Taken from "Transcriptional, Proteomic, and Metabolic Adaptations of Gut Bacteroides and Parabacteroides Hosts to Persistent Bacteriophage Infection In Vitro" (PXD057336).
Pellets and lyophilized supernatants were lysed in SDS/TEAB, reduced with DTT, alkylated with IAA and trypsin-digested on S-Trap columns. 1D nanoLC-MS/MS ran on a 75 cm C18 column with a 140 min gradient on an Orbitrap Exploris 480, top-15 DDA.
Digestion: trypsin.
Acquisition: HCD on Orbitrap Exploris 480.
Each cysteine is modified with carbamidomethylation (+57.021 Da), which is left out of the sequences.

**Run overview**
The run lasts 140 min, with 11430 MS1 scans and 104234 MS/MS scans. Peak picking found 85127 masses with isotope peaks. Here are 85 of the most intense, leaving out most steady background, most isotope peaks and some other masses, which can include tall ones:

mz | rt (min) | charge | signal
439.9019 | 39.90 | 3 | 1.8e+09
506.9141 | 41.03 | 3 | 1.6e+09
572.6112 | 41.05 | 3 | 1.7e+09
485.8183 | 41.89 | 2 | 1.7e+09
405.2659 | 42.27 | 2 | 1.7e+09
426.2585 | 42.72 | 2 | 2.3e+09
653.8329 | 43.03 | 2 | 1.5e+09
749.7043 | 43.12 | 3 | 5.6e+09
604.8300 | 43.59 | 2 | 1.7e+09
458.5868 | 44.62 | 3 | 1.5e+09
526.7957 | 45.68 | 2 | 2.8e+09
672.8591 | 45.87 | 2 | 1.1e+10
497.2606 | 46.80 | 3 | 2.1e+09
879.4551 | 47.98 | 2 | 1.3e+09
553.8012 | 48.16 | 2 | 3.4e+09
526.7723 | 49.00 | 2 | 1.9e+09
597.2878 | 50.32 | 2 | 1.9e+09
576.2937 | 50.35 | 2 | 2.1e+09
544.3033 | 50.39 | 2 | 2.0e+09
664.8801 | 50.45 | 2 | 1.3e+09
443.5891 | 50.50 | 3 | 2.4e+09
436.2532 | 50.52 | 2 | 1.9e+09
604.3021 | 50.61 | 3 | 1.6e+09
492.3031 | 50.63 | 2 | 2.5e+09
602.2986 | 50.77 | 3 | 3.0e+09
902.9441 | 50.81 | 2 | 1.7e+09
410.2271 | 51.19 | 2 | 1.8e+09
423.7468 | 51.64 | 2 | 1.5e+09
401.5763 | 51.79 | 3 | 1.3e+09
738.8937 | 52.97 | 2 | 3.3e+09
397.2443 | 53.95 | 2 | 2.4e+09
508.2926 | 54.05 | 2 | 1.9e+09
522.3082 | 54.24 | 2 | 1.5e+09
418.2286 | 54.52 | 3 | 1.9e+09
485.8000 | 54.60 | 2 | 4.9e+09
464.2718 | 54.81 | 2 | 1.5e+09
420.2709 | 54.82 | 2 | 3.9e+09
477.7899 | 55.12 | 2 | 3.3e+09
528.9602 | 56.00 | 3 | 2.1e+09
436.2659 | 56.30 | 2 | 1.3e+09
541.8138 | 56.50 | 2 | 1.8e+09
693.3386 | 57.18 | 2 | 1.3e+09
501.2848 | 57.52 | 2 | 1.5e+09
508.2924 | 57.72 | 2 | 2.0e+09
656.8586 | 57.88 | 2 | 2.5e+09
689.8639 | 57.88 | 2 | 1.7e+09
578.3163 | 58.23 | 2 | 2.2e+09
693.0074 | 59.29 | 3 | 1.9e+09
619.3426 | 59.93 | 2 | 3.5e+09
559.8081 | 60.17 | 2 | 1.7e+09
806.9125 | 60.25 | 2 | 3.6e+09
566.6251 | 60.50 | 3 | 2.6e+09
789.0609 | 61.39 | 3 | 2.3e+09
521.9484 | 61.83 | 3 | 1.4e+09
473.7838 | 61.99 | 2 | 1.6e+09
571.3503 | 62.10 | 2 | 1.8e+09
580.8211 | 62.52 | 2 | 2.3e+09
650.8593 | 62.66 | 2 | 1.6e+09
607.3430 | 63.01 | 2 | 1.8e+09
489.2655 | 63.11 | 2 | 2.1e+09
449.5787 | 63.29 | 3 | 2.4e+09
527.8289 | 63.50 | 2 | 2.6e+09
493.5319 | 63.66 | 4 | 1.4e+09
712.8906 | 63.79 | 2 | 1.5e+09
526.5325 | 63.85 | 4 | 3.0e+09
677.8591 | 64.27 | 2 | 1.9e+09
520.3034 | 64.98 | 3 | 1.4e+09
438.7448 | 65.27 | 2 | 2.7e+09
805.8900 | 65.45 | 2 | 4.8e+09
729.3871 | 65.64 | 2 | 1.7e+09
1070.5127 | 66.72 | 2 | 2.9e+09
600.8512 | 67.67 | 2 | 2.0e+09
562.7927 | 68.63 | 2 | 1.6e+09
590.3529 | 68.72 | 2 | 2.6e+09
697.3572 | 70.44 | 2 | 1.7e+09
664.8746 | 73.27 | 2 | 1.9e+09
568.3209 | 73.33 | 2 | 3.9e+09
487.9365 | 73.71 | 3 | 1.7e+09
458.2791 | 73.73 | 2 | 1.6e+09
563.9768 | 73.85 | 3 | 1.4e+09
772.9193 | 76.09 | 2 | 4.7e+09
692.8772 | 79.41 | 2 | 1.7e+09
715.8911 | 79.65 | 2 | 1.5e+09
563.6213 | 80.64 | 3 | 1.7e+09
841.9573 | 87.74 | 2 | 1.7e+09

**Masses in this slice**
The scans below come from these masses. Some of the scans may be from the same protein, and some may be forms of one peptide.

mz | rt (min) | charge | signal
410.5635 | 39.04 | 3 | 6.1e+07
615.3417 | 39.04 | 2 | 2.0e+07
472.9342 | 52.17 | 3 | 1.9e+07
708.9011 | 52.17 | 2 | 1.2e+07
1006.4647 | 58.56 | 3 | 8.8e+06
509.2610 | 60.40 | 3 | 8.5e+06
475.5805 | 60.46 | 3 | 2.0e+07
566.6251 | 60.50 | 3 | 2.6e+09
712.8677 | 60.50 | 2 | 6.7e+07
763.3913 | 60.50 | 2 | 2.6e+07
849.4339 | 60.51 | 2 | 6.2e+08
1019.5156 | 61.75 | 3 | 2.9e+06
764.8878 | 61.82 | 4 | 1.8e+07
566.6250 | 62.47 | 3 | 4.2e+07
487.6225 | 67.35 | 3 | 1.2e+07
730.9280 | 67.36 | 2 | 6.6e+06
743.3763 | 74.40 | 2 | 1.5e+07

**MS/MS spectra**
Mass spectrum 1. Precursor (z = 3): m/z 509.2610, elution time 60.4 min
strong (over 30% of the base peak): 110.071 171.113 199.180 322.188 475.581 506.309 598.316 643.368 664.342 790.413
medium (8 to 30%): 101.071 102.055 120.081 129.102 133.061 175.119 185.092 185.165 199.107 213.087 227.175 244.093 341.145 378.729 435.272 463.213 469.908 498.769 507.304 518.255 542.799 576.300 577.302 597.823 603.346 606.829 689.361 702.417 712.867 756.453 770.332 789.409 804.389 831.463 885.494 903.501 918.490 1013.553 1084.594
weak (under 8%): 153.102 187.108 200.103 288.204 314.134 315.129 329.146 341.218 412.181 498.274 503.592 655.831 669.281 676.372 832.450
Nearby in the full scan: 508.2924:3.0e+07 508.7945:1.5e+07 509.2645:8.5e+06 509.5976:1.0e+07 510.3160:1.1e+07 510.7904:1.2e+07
Fragment annotation: y1 175.12; y2 288.20; y3 435.27; y4 506.31; y5 643.37; y5²⁺ 322.19; y6 756.45; y6²⁺ 378.73; y7 885.49; y8 1013.55; y9 1084.59; y9²⁺ 542.80; y10²⁺ 606.83; y11²⁺ 664.34; y12²⁺ 712.87; y12³⁺ 475.58; b2 199.11; b3 314.13; b7 770.33; y8-H2O²⁺ 498.27; y8-NH3²⁺ 498.77; y10-H2O²⁺ 597.82; y10-NH3²⁺ 598.32; y11-NH3²⁺ 655.83; a2 171.11; precursor-NH3³⁺ 503.59; PD-CO internal 185.09; QA internal 200.10; PD internal 213.09; DQ internal 244.09; DQA internal 315.13; AQE internal 329.15; PDQ internal 341.15; PDQA internal 412.18; PDQAQE internal 669.28; imm(Q) 101.07; imm(E) 102.06; imm(H) 110.07; imm(F) 120.08
Shortlist:
#1 TPDQAQEIHAFIR | confident, 99%
From: Triosephosphate isomerase (tpiA, A0A139LST5, Bacteroides intestinalis)

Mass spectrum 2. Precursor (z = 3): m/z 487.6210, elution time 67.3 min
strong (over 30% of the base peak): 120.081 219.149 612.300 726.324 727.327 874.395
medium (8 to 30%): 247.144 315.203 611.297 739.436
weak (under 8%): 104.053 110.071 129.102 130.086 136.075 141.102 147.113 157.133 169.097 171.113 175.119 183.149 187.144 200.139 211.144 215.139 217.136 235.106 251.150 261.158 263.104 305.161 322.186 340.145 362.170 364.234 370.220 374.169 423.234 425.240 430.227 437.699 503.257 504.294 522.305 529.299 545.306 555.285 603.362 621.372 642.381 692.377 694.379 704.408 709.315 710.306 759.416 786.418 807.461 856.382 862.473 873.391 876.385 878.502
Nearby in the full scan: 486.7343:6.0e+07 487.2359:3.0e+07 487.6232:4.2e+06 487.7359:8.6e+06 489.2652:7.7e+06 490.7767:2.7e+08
Fragment annotation: y1 147.11; y3 315.20; y4 430.23; y5 529.30; y6 642.38; y7 739.44; y7²⁺ 370.22; b2 251.15; b3 364.23; b5 522.31; b6 621.37; y1-H2O 129.10; y1-NH3 130.09; y2-H2O 200.14; b5-H2O 504.29; b6-H2O 603.36; b7-H2O 704.41; imm(H) 110.07
Shortlist:
#1 IHLASVTPLVDPAK | fairly confident, 90%
From: Triosephosphate isomerase (tpiA, A0A139LST5, Bacteroides intestinalis)

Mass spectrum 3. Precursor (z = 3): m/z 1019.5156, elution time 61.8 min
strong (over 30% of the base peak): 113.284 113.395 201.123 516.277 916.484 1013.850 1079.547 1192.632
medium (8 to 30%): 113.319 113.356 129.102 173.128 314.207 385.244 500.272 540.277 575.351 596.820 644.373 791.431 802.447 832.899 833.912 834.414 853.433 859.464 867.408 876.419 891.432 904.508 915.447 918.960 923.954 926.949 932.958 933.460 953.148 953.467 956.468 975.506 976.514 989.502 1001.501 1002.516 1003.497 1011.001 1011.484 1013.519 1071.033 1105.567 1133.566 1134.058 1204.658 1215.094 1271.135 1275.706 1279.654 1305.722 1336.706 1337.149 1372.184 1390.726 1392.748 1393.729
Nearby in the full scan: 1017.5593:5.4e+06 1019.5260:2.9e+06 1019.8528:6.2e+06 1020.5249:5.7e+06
Fragment annotation: no ion series assigned
Shortlist: unassigned

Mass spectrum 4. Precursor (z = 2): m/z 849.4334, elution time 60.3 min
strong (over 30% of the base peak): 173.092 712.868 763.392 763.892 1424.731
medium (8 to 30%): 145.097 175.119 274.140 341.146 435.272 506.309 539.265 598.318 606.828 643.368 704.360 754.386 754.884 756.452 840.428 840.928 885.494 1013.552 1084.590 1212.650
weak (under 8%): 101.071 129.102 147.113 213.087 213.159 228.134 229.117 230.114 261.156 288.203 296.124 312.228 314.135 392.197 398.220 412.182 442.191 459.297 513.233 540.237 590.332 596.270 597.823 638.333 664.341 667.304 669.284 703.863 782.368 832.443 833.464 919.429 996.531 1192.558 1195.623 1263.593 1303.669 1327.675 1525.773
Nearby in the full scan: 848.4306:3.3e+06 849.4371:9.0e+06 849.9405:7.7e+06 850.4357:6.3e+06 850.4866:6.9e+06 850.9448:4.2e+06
Compared with scan 1, this peptide measures about 172.09 Da heavier. Shared peaks include scan 1's y5, y6, y7, y8, y9, y10²⁺, y11²⁺ and y12²⁺.
Fragment annotation: y1 175.12; y2 288.20; y3 435.27; y4 506.31; y5 643.37; y6 756.45; y7 885.49; y8 1013.55; y9 1084.59; y10 1212.65; y10²⁺ 606.83; y11 1327.68; y11²⁺ 664.34; y12 1424.73; y12²⁺ 712.87; y13 1525.77; y13²⁺ 763.39; b2 173.09; b3 274.14; b11 1192.56; b12 1263.59; y8-NH3 996.53; y10-NH3 1195.62; y10-H2O²⁺ 597.82; y10-NH3²⁺ 598.32; y12-H2O²⁺ 703.86; y12-NH3²⁺ 704.36; y13-H2O²⁺ 754.39; y13-NH3²⁺ 754.88; b6-H2O 596.27; b7-H2O 667.30; a2 145.10; precursor-H2O²⁺ 840.43; precursor-NH3²⁺ 840.93; PD internal 213.09; TPD-H2O internal 296.12; TPD internal 314.14; PDQ internal 341.15; PDQA internal 412.18; TPDQ internal 442.19; PDQAQ internal 540.24; PDQAQE internal 669.28; imm(Q) 101.07; y13²⁺+i 763.89
Shortlist:
#1 TATPDQAQEIHAFIR | confident, 99%
From: Triosephosphate isomerase (tpiA, A0A139LST5, Bacteroides intestinalis)

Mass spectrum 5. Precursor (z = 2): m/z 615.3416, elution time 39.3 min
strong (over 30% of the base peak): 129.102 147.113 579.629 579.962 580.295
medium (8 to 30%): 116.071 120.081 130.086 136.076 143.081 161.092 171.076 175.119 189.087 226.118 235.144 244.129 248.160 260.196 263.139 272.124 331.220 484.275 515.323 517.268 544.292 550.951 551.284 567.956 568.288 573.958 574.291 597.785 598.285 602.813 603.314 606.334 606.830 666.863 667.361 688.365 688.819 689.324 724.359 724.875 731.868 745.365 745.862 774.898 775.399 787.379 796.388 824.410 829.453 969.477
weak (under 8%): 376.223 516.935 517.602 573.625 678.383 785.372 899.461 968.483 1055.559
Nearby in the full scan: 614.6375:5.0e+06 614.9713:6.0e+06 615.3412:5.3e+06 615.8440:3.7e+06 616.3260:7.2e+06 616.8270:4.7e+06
Fragment annotation: y1 175.12; y2 331.22; y8²⁺ 484.28; b2 263.14; b3 376.22; b8 899.46; b9 1055.56; a2 235.14; precursor-H2O²⁺ 606.33; precursor-NH3²⁺ 606.83; imm(Y) 136.08
Shortlist:
#1 YVILGHSERR | fairly confident, 90%
From: Triosephosphate isomerase (tpiA, A0A139LST5, Bacteroides intestinalis)

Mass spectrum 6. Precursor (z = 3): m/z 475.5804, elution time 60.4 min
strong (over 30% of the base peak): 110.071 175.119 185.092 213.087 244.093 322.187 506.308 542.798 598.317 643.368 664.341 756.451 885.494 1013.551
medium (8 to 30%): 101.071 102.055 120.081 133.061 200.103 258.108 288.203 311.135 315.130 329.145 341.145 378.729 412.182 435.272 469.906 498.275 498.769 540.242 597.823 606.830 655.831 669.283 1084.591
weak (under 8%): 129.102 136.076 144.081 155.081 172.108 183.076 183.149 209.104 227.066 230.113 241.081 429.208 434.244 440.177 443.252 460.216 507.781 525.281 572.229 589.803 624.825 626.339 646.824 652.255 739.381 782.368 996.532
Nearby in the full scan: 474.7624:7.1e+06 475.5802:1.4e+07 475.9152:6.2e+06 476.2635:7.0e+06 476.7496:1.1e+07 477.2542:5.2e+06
Relative to scan 1, the neutral mass is about 101.04 Da lighter. The peaks in common include that scan's y6, y6²⁺, y7, y8, y9, y9²⁺, y10²⁺ and y11²⁺. Shifted by that mass: that scan's b3 to 213.09 (b2 here), b7 to 669.28 (b6 here).
Fragment annotation: y1 175.12; y2 288.20; y3 435.27; y4 506.31; y5 643.37; y5²⁺ 322.19; y6 756.45; y6²⁺ 378.73; y7 885.49; y7²⁺ 443.25; y8 1013.55; y9 1084.59; y9²⁺ 542.80; y10²⁺ 606.83; y11²⁺ 664.34; b2 213.09; b3 341.15; b4 412.18; b5 540.24; b6 669.28; b7 782.37; b8²⁺ 460.22; y5-NH3 626.34; y7-H2O²⁺ 434.24; y8-NH3 996.53; y8-H2O²⁺ 498.28; y8-NH3²⁺ 498.77; y10-H2O²⁺ 597.82; y10-NH3²⁺ 598.32; y11-NH3²⁺ 655.83; b6-NH3 652.26; a2 185.09; precursor-NH3³⁺ 469.91; QA-CO internal 172.11; QA internal 200.10; HA internal 209.10; QE-CO internal 230.11; DQ internal 244.09; QE internal 258.11; AQE-H2O internal 311.14; DQA internal 315.13; AQE internal 329.15; imm(Q) 101.07; imm(E) 102.06; imm(H) 110.07; imm(F) 120.08
Shortlist:
#1 PDQAQEIHAFIR | confident, 99%
From: Triosephosphate isomerase (tpiA, A0A139LST5, Bacteroides intestinalis)

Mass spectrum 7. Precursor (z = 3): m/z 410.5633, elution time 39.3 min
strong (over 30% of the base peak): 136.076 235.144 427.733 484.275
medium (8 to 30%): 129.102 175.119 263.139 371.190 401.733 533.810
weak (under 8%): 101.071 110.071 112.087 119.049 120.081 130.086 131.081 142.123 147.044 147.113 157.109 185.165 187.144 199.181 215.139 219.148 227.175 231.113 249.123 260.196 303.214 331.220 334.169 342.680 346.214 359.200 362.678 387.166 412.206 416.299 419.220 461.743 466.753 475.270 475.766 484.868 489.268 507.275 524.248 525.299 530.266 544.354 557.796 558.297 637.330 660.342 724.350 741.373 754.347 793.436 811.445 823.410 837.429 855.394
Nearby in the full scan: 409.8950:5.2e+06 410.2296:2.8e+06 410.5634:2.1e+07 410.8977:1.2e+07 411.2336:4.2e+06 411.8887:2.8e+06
The same neutral mass as scan 5, at another charge and at about the same time. The peaks in common include that scan's b2, y1, y2 and y8²⁺.
Fragment annotation: y1 175.12; y2 331.22; y5²⁺ 342.68; y6 741.37; y6²⁺ 371.19; y7²⁺ 427.73; y8²⁺ 484.28; y9²⁺ 533.81; b2 263.14; y1-H2O 157.11; y4-NH3 530.27; y5-NH3²⁺ 334.17; y6-NH3 724.35; y6-NH3²⁺ 362.68; y7-NH3 837.43; y7-NH3²⁺ 419.22; y8-H2O²⁺ 475.27; y8-NH3²⁺ 475.77; y9-NH3²⁺ 525.30; a2 235.14; IL-CO internal 199.18; IL internal 227.18; imm(H) 110.07; imm(R-NH3) 112.09; imm(Y) 136.08
Shortlist:
#1 YVILGHSERR | confident, 99%
From: Triosephosphate isomerase (tpiA, A0A139LST5, Bacteroides intestinalis)

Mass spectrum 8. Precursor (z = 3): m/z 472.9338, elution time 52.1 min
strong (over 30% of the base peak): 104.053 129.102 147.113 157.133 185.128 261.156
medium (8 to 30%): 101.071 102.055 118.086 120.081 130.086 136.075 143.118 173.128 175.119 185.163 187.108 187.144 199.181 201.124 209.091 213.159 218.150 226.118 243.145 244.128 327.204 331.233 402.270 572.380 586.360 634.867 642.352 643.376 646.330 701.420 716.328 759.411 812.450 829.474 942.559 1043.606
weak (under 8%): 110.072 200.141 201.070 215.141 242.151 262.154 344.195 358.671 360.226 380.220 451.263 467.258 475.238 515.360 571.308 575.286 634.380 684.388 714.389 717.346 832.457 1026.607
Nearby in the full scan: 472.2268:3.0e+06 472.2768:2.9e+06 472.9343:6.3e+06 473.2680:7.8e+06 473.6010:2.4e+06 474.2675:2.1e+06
Fragment annotation: y1 147.11; y2 218.15; y3 331.23; y4 402.27; y5 515.36; y6 572.38; y7 701.42; y8 829.47; y9 942.56; y10 1043.61; y11²⁺ 586.36; y12²⁺ 643.38; b4 475.24; y1-H2O 129.10; y1-NH3 130.09; y2-H2O 200.14; y2-NH3 201.12; y7-NH3 684.39; y8-NH3 812.45; y12-H2O²⁺ 634.38; y12-NH3²⁺ 634.87; precursor-NH3³⁺ 467.26; GIA internal 242.15; NKT internal 344.20; imm(Q) 101.07; imm(E) 102.06; imm(M) 104.05
Shortlist:
#1 MNKTLQEGIALAK | confident, 99%
From: Triosephosphate isomerase (tpiA, A0A139LST5, Bacteroides intestinalis)

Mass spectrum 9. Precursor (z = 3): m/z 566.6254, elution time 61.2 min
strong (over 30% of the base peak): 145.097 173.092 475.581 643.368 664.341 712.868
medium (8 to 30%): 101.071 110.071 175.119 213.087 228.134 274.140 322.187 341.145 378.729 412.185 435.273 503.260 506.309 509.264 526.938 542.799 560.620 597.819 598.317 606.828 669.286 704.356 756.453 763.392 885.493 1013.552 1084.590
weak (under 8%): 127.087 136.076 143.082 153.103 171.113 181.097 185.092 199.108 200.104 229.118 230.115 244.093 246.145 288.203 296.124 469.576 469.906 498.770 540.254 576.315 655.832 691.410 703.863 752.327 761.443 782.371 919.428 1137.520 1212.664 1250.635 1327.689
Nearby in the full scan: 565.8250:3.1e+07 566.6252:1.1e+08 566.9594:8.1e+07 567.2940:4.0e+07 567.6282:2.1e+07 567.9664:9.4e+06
The same neutral mass as scan 4, at another charge. The peaks in common include that scan's y6, y7, y8, y9, y10²⁺, y11²⁺, y12²⁺ and y13²⁺.
Fragment annotation: y1 175.12; y2 288.20; y3 435.27; y4 506.31; y5 643.37; y5²⁺ 322.19; y6 756.45; y6²⁺ 378.73; y7 885.49; y8 1013.55; y9 1084.59; y9²⁺ 542.80; y10²⁺ 606.83; y11²⁺ 664.34; y12²⁺ 712.87; y12³⁺ 475.58; y13²⁺ 763.39; y13³⁺ 509.26; b2 173.09; b3 274.14; y8-NH3²⁺ 498.77; y10-H2O²⁺ 597.82; y10-NH3²⁺ 598.32; y11-NH3²⁺ 655.83; y12-H2O²⁺ 703.86; y12-NH3²⁺ 704.36; a2 145.10; a3 246.15; precursor-H2O³⁺ 560.62; TP-CO internal 171.11; TP-H2O internal 181.10; PD-CO internal 185.09; TP internal 199.11; QA internal 200.10; PD internal 213.09; DQ internal 244.09; PDQ internal 341.15; PDQA internal 412.19; PDQAQE internal 669.29; imm(Q) 101.07; imm(H) 110.07
Shortlist:
#1 TATPDQAQEIHAFIR | confident, 99%
From: Triosephosphate isomerase (tpiA, A0A139LST5, Bacteroides intestinalis)

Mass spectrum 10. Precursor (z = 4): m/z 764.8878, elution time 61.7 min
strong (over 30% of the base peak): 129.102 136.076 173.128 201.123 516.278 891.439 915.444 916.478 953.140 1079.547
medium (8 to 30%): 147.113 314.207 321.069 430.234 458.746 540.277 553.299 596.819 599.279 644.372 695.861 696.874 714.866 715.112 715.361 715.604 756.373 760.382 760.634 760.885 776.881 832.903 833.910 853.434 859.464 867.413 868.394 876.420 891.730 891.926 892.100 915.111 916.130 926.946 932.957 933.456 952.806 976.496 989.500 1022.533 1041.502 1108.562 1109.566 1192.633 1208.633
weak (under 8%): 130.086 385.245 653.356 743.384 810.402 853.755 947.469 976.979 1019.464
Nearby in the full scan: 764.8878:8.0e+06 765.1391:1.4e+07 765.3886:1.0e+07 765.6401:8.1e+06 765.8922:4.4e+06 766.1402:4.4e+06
Fragment annotation: no ion series assigned
Shortlist: not identified

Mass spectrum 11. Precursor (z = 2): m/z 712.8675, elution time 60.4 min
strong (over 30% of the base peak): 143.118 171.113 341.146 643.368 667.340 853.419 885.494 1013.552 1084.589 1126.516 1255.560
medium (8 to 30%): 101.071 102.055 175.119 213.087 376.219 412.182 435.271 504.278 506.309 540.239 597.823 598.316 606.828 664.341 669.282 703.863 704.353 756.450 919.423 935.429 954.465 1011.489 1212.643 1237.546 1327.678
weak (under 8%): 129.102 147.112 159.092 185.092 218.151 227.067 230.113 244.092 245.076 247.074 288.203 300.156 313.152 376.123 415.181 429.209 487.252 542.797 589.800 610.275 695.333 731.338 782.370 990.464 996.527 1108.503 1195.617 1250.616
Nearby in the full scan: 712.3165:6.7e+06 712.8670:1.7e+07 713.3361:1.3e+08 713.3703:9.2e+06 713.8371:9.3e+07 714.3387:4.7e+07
The same neutral mass as scan 6, at another charge and at about the same time. Shared peaks include that scan's y5, y6, y7, y8, y9, y9²⁺, y10²⁺ and y11²⁺.
Fragment annotation: y1 175.12; y2 288.20; y3 435.27; y4 506.31; y5 643.37; y6 756.45; y7 885.49; y8 1013.55; y9 1084.59; y9²⁺ 542.80; y10 1212.64; y10²⁺ 606.83; y11 1327.68; y11²⁺ 664.34; b2 213.09; b3 341.15; b4 412.18; b5 540.24; b6 669.28; b7 782.37; b8 919.42; b9 990.46; b11 1250.62; y8-NH3 996.53; y10-NH3 1195.62; y10-H2O²⁺ 597.82; y10-NH3²⁺ 598.32; a2 185.09; a3 313.15; precursor-H2O²⁺ 703.86; precursor-NH3²⁺ 704.35; DQ internal 244.09; imm(Q) 101.07; imm(E) 102.06
Shortlist:
#1 PDQAQEIHAFIR | confident, 99%
From: Triosephosphate isomerase (tpiA, A0A139LST5, Bacteroides intestinalis)

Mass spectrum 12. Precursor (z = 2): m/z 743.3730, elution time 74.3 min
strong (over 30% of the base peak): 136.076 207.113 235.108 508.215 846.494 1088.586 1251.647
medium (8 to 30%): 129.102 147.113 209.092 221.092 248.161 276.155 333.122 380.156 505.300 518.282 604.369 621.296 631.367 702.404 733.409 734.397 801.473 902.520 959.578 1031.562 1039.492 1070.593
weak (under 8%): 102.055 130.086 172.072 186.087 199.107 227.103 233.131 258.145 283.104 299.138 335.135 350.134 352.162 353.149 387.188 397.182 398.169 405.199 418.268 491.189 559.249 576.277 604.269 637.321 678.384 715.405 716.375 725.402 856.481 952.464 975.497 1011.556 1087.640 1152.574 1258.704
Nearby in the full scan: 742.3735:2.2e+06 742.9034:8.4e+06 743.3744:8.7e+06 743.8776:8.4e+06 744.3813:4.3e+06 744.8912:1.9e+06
Fragment annotation: y1 147.11; y2 276.16; y3 405.20; y4 518.28; y5 631.37; y6 702.40; y7 801.47; y8 902.52; y9 1031.56; y10 1088.59; y11 1251.65; b2 235.11; b3 398.17; y1-H2O 129.10; y1-NH3 130.09; y2-H2O 258.15; y3-H2O 387.19; b3-H2O 380.16; a2 207.11; YG internal 221.09; YGE internal 350.13; imm(E) 102.06; imm(Y) 136.08
Shortlist:
#1 AYYGETVAILEEK | fairly confident, 90%
From: Triosephosphate isomerase (tpiA, A0A139LST5, Bacteroides intestinalis)
Probably co-isolated: EPGNQILEVSGLTK, charge 2, m/z 742.90; its peaks: b2 227.10; y2 248.16; y4 418.27; y5 505.30; y6 604.37; y7 733.41; y8 846.49; y9 959.58; y10 1087.64; y12 1258.70

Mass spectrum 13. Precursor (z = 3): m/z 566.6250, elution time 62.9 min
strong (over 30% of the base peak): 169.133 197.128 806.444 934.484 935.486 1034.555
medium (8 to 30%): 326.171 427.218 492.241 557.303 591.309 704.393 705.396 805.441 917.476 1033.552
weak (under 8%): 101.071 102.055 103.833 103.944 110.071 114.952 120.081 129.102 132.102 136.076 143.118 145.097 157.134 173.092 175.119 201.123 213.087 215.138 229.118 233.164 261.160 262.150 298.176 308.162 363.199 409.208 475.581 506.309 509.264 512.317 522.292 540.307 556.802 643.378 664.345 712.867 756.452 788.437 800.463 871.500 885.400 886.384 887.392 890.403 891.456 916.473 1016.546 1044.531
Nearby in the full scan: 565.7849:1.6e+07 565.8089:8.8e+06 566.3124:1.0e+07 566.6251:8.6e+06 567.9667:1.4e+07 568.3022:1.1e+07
The same neutral mass as scan 4, in a different charge state, but 3 min later. The peaks in common include that scan's b2, y1, y4, y6, y11²⁺ and y12²⁺.
Fragment annotation: y1 175.12; y4 506.31; y6 756.45; y11²⁺ 664.35; y12²⁺ 712.87; y12³⁺ 475.58; y13³⁺ 509.26; b2 173.09; a2 145.10; imm(Q) 101.07; imm(E) 102.06; imm(H) 110.07; imm(F) 120.08
Shortlist:
#1 TATPDQAQEIHAFIR | fairly confident, 90%
From: Triosephosphate isomerase (tpiA, A0A139LST5, Bacteroides intestinalis)

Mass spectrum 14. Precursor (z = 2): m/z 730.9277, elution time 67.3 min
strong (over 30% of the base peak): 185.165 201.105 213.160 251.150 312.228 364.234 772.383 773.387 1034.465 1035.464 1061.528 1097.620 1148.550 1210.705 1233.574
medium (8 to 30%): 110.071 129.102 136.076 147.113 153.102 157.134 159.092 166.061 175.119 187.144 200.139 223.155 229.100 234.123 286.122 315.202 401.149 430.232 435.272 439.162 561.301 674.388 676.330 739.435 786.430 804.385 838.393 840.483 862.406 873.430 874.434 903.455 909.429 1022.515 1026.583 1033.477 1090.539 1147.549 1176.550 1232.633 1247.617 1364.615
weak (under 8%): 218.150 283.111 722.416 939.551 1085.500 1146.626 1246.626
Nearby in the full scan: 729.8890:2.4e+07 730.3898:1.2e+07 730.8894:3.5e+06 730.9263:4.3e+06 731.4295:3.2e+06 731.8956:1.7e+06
The same neutral mass as scan 2, in a different charge state and at about the same time. Recurring here: that scan's b2, b3, y1, y3, y4 and y7.
Fragment annotation: y1 147.11; y2 218.15; y3 315.20; y4 430.23; y7 739.44; y8 840.48; y9 939.55; y10 1026.58; y11 1097.62; y12 1210.71; y13²⁺ 674.39; b2 251.15; b3 364.23; b4 435.27; b7 722.42; y1-H2O 129.10; y2-H2O 200.14; a2 223.16; imm(H) 110.07
Shortlist:
#1 IHLASVTPLVDPAK | confident, 99%
From: Triosephosphate isomerase (tpiA, A0A139LST5, Bacteroides intestinalis)

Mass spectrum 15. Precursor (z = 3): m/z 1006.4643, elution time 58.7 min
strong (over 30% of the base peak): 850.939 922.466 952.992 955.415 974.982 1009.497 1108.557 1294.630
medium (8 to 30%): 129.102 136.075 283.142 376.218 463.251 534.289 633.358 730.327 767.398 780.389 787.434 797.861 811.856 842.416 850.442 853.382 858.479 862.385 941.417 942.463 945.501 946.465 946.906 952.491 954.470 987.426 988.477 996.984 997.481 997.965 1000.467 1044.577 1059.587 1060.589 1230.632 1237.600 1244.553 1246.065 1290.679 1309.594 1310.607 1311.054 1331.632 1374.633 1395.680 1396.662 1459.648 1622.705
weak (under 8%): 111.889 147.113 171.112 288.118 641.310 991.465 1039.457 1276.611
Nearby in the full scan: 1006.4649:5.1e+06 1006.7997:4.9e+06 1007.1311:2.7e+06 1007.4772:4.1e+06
Fragment annotation: y1 147.11; y4 376.22; y5 463.25; y6 534.29; y7 633.36; y8 780.39; y10 922.47; y11 1009.50; y12 1108.56; y13 1237.60; y14 1294.63; y15 1395.68; y25²⁺ 1246.07; b2 171.11; b10 987.43; b12 1244.55; b15 1459.65; b15²⁺ 730.33; b16 1622.71; b16²⁺ 811.86; b17²⁺ 862.39; b19²⁺ 955.42; y1-H2O 129.10; y9-CH4SO 787.43; y11-CH4SO 945.50; y14-CH4SO 1230.63; y14-H2O 1276.61; b17-H2O²⁺ 853.38; b19-NH3²⁺ 946.91; b21-H2O²⁺ 1039.46; precursor-H2O³⁺ 1000.47; TGE internal 288.12; imm(Y) 136.08
Shortlist:
#1 IGVGAENCADKESGAYTGEVSAAM(+15.99)VASTGAK | confident, 99%
From: a variant or close relative of Triosephosphate isomerase (tpiA, A0A139LST5, Bacteroides intestinalis)

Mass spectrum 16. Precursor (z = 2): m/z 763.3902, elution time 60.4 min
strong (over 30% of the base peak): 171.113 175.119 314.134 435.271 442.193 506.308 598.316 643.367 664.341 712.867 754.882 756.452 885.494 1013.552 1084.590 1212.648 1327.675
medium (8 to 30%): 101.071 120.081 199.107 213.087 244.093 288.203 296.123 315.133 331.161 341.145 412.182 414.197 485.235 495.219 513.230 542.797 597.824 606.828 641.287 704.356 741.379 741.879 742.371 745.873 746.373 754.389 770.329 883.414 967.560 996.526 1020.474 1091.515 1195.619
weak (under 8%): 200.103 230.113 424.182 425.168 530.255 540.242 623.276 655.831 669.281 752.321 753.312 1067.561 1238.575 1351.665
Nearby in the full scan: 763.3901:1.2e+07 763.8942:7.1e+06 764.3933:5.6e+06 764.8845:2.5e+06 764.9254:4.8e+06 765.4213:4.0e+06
The same neutral mass as scan 1, in a different charge state and at about the same time. Recurring here: scan 1's y6, y7, y8, y9, y9²⁺, y10²⁺, y11²⁺ and y12²⁺.
Fragment annotation: y1 175.12; y2 288.20; y3 435.27; y4 506.31; y5 643.37; y6 756.45; y7 885.49; y8 1013.55; y9 1084.59; y9²⁺ 542.80; y10 1212.65; y10²⁺ 606.83; y11 1327.68; y11²⁺ 664.34; y12²⁺ 712.87; b2 199.11; b3 314.13; b4 442.19; b5 513.23; b6 641.29; b7 770.33; b8 883.41; b9 1020.47; b10 1091.52; b11 1238.58; b12 1351.67; y8-NH3 996.53; y9-NH3 1067.56; y10-NH3 1195.62; y10-H2O²⁺ 597.82; y10-NH3²⁺ 598.32; y11-NH3²⁺ 655.83; y12-NH3²⁺ 704.36; b3-H2O 296.12; b4-H2O 424.18; b4-NH3 425.17; b5-H2O 495.22; b6-H2O 623.28; b7-H2O 752.32; a2 171.11; a4 414.20; a5 485.24; precursor-H2O²⁺ 754.39; precursor-NH3²⁺ 754.88; QA internal 200.10; PD internal 213.09; DQ internal 244.09; DQA internal 315.13; PDQ internal 341.15; PDQA internal 412.18; PDQAQ internal 540.24; PDQAQE internal 669.28; imm(Q) 101.07; imm(F) 120.08
Shortlist:
#1 TPDQAQEIHAFIR | confident, 99%
From: Triosephosphate isomerase (tpiA, A0A139LST5, Bacteroides intestinalis)

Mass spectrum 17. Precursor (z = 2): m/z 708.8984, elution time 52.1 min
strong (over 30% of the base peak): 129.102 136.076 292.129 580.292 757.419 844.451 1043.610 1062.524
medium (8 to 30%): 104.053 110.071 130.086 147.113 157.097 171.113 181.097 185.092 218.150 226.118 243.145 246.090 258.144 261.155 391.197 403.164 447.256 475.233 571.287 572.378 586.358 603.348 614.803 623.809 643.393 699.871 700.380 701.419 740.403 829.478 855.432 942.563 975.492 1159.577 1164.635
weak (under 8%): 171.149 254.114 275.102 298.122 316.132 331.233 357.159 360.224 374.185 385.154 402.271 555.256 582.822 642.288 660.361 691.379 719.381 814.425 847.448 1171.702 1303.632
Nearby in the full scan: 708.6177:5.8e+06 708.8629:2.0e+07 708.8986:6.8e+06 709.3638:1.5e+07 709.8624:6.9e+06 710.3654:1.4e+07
The same neutral mass as scan 8, in a different charge state and at about the same time. Recurring here: that scan's y3, y4, y6, y7, y8, y9, y10 and y11²⁺.
Fragment annotation: y1 147.11; y2 218.15; y3 331.23; y4 402.27; y6 572.38; y7 701.42; y8 829.48; y9 942.56; y10 1043.61; y11 1171.70; y11²⁺ 586.36; b2 246.09; b3 374.19; b4 475.23; y1-H2O 129.10; y1-NH3 130.09; b3-NH3 357.16; b5-NH3 571.29; precursor-NH3²⁺ 700.38; imm(M) 104.05
Shortlist:
#1 MNKTLQEGIALAK | confident, 99%
From: Triosephosphate isomerase (tpiA, A0A139LST5, Bacteroides intestinalis)
Probably co-isolated: LGSPSMSPGGVSVNK, charge 2, m/z 708.86; its peaks: b2 171.11; b3 258.14; y2 261.16; y3 360.22; y4 447.26; y6 603.35; y8 757.42; y9 844.45; y10 975.49; y11 1062.52; y12 1159.58; y14 1303.63

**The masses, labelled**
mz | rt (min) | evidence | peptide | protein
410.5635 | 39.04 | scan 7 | YVILGHSERR | tpiA
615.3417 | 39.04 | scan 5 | YVILGHSERR | tpiA
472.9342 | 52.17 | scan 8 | MNKTLQEGIALAK | tpiA
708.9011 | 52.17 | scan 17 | MNKTLQEGIALAK | tpiA
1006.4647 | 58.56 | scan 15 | IGVGAENCADKESGAYTGEVSAAM(+15.99)VASTGAK | a variant or close relative of tpiA
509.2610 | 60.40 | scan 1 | TPDQAQEIHAFIR | tpiA
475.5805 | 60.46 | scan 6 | PDQAQEIHAFIR | tpiA
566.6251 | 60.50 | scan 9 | TATPDQAQEIHAFIR | tpiA
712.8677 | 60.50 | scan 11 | PDQAQEIHAFIR | tpiA
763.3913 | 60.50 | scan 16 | TPDQAQEIHAFIR | tpiA
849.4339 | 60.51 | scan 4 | TATPDQAQEIHAFIR | tpiA
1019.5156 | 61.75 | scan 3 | unlabelled | -
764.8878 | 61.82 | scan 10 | unlabelled | -
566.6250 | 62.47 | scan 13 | TATPDQAQEIHAFIR | tpiA
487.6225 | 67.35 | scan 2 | IHLASVTPLVDPAK | tpiA
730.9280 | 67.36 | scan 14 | IHLASVTPLVDPAK | tpiA
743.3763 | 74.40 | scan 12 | AYYGETVAILEEK | tpiA

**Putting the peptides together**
- Scans 1, 2, 4, 5, 6, 7, 8, 9, 11, 12, 13, 14, 15, 16 and 17: 8 peptides of Triosephosphate isomerase (tpiA, A0A139LST5, Bacteroides intestinalis) or of its close relatives.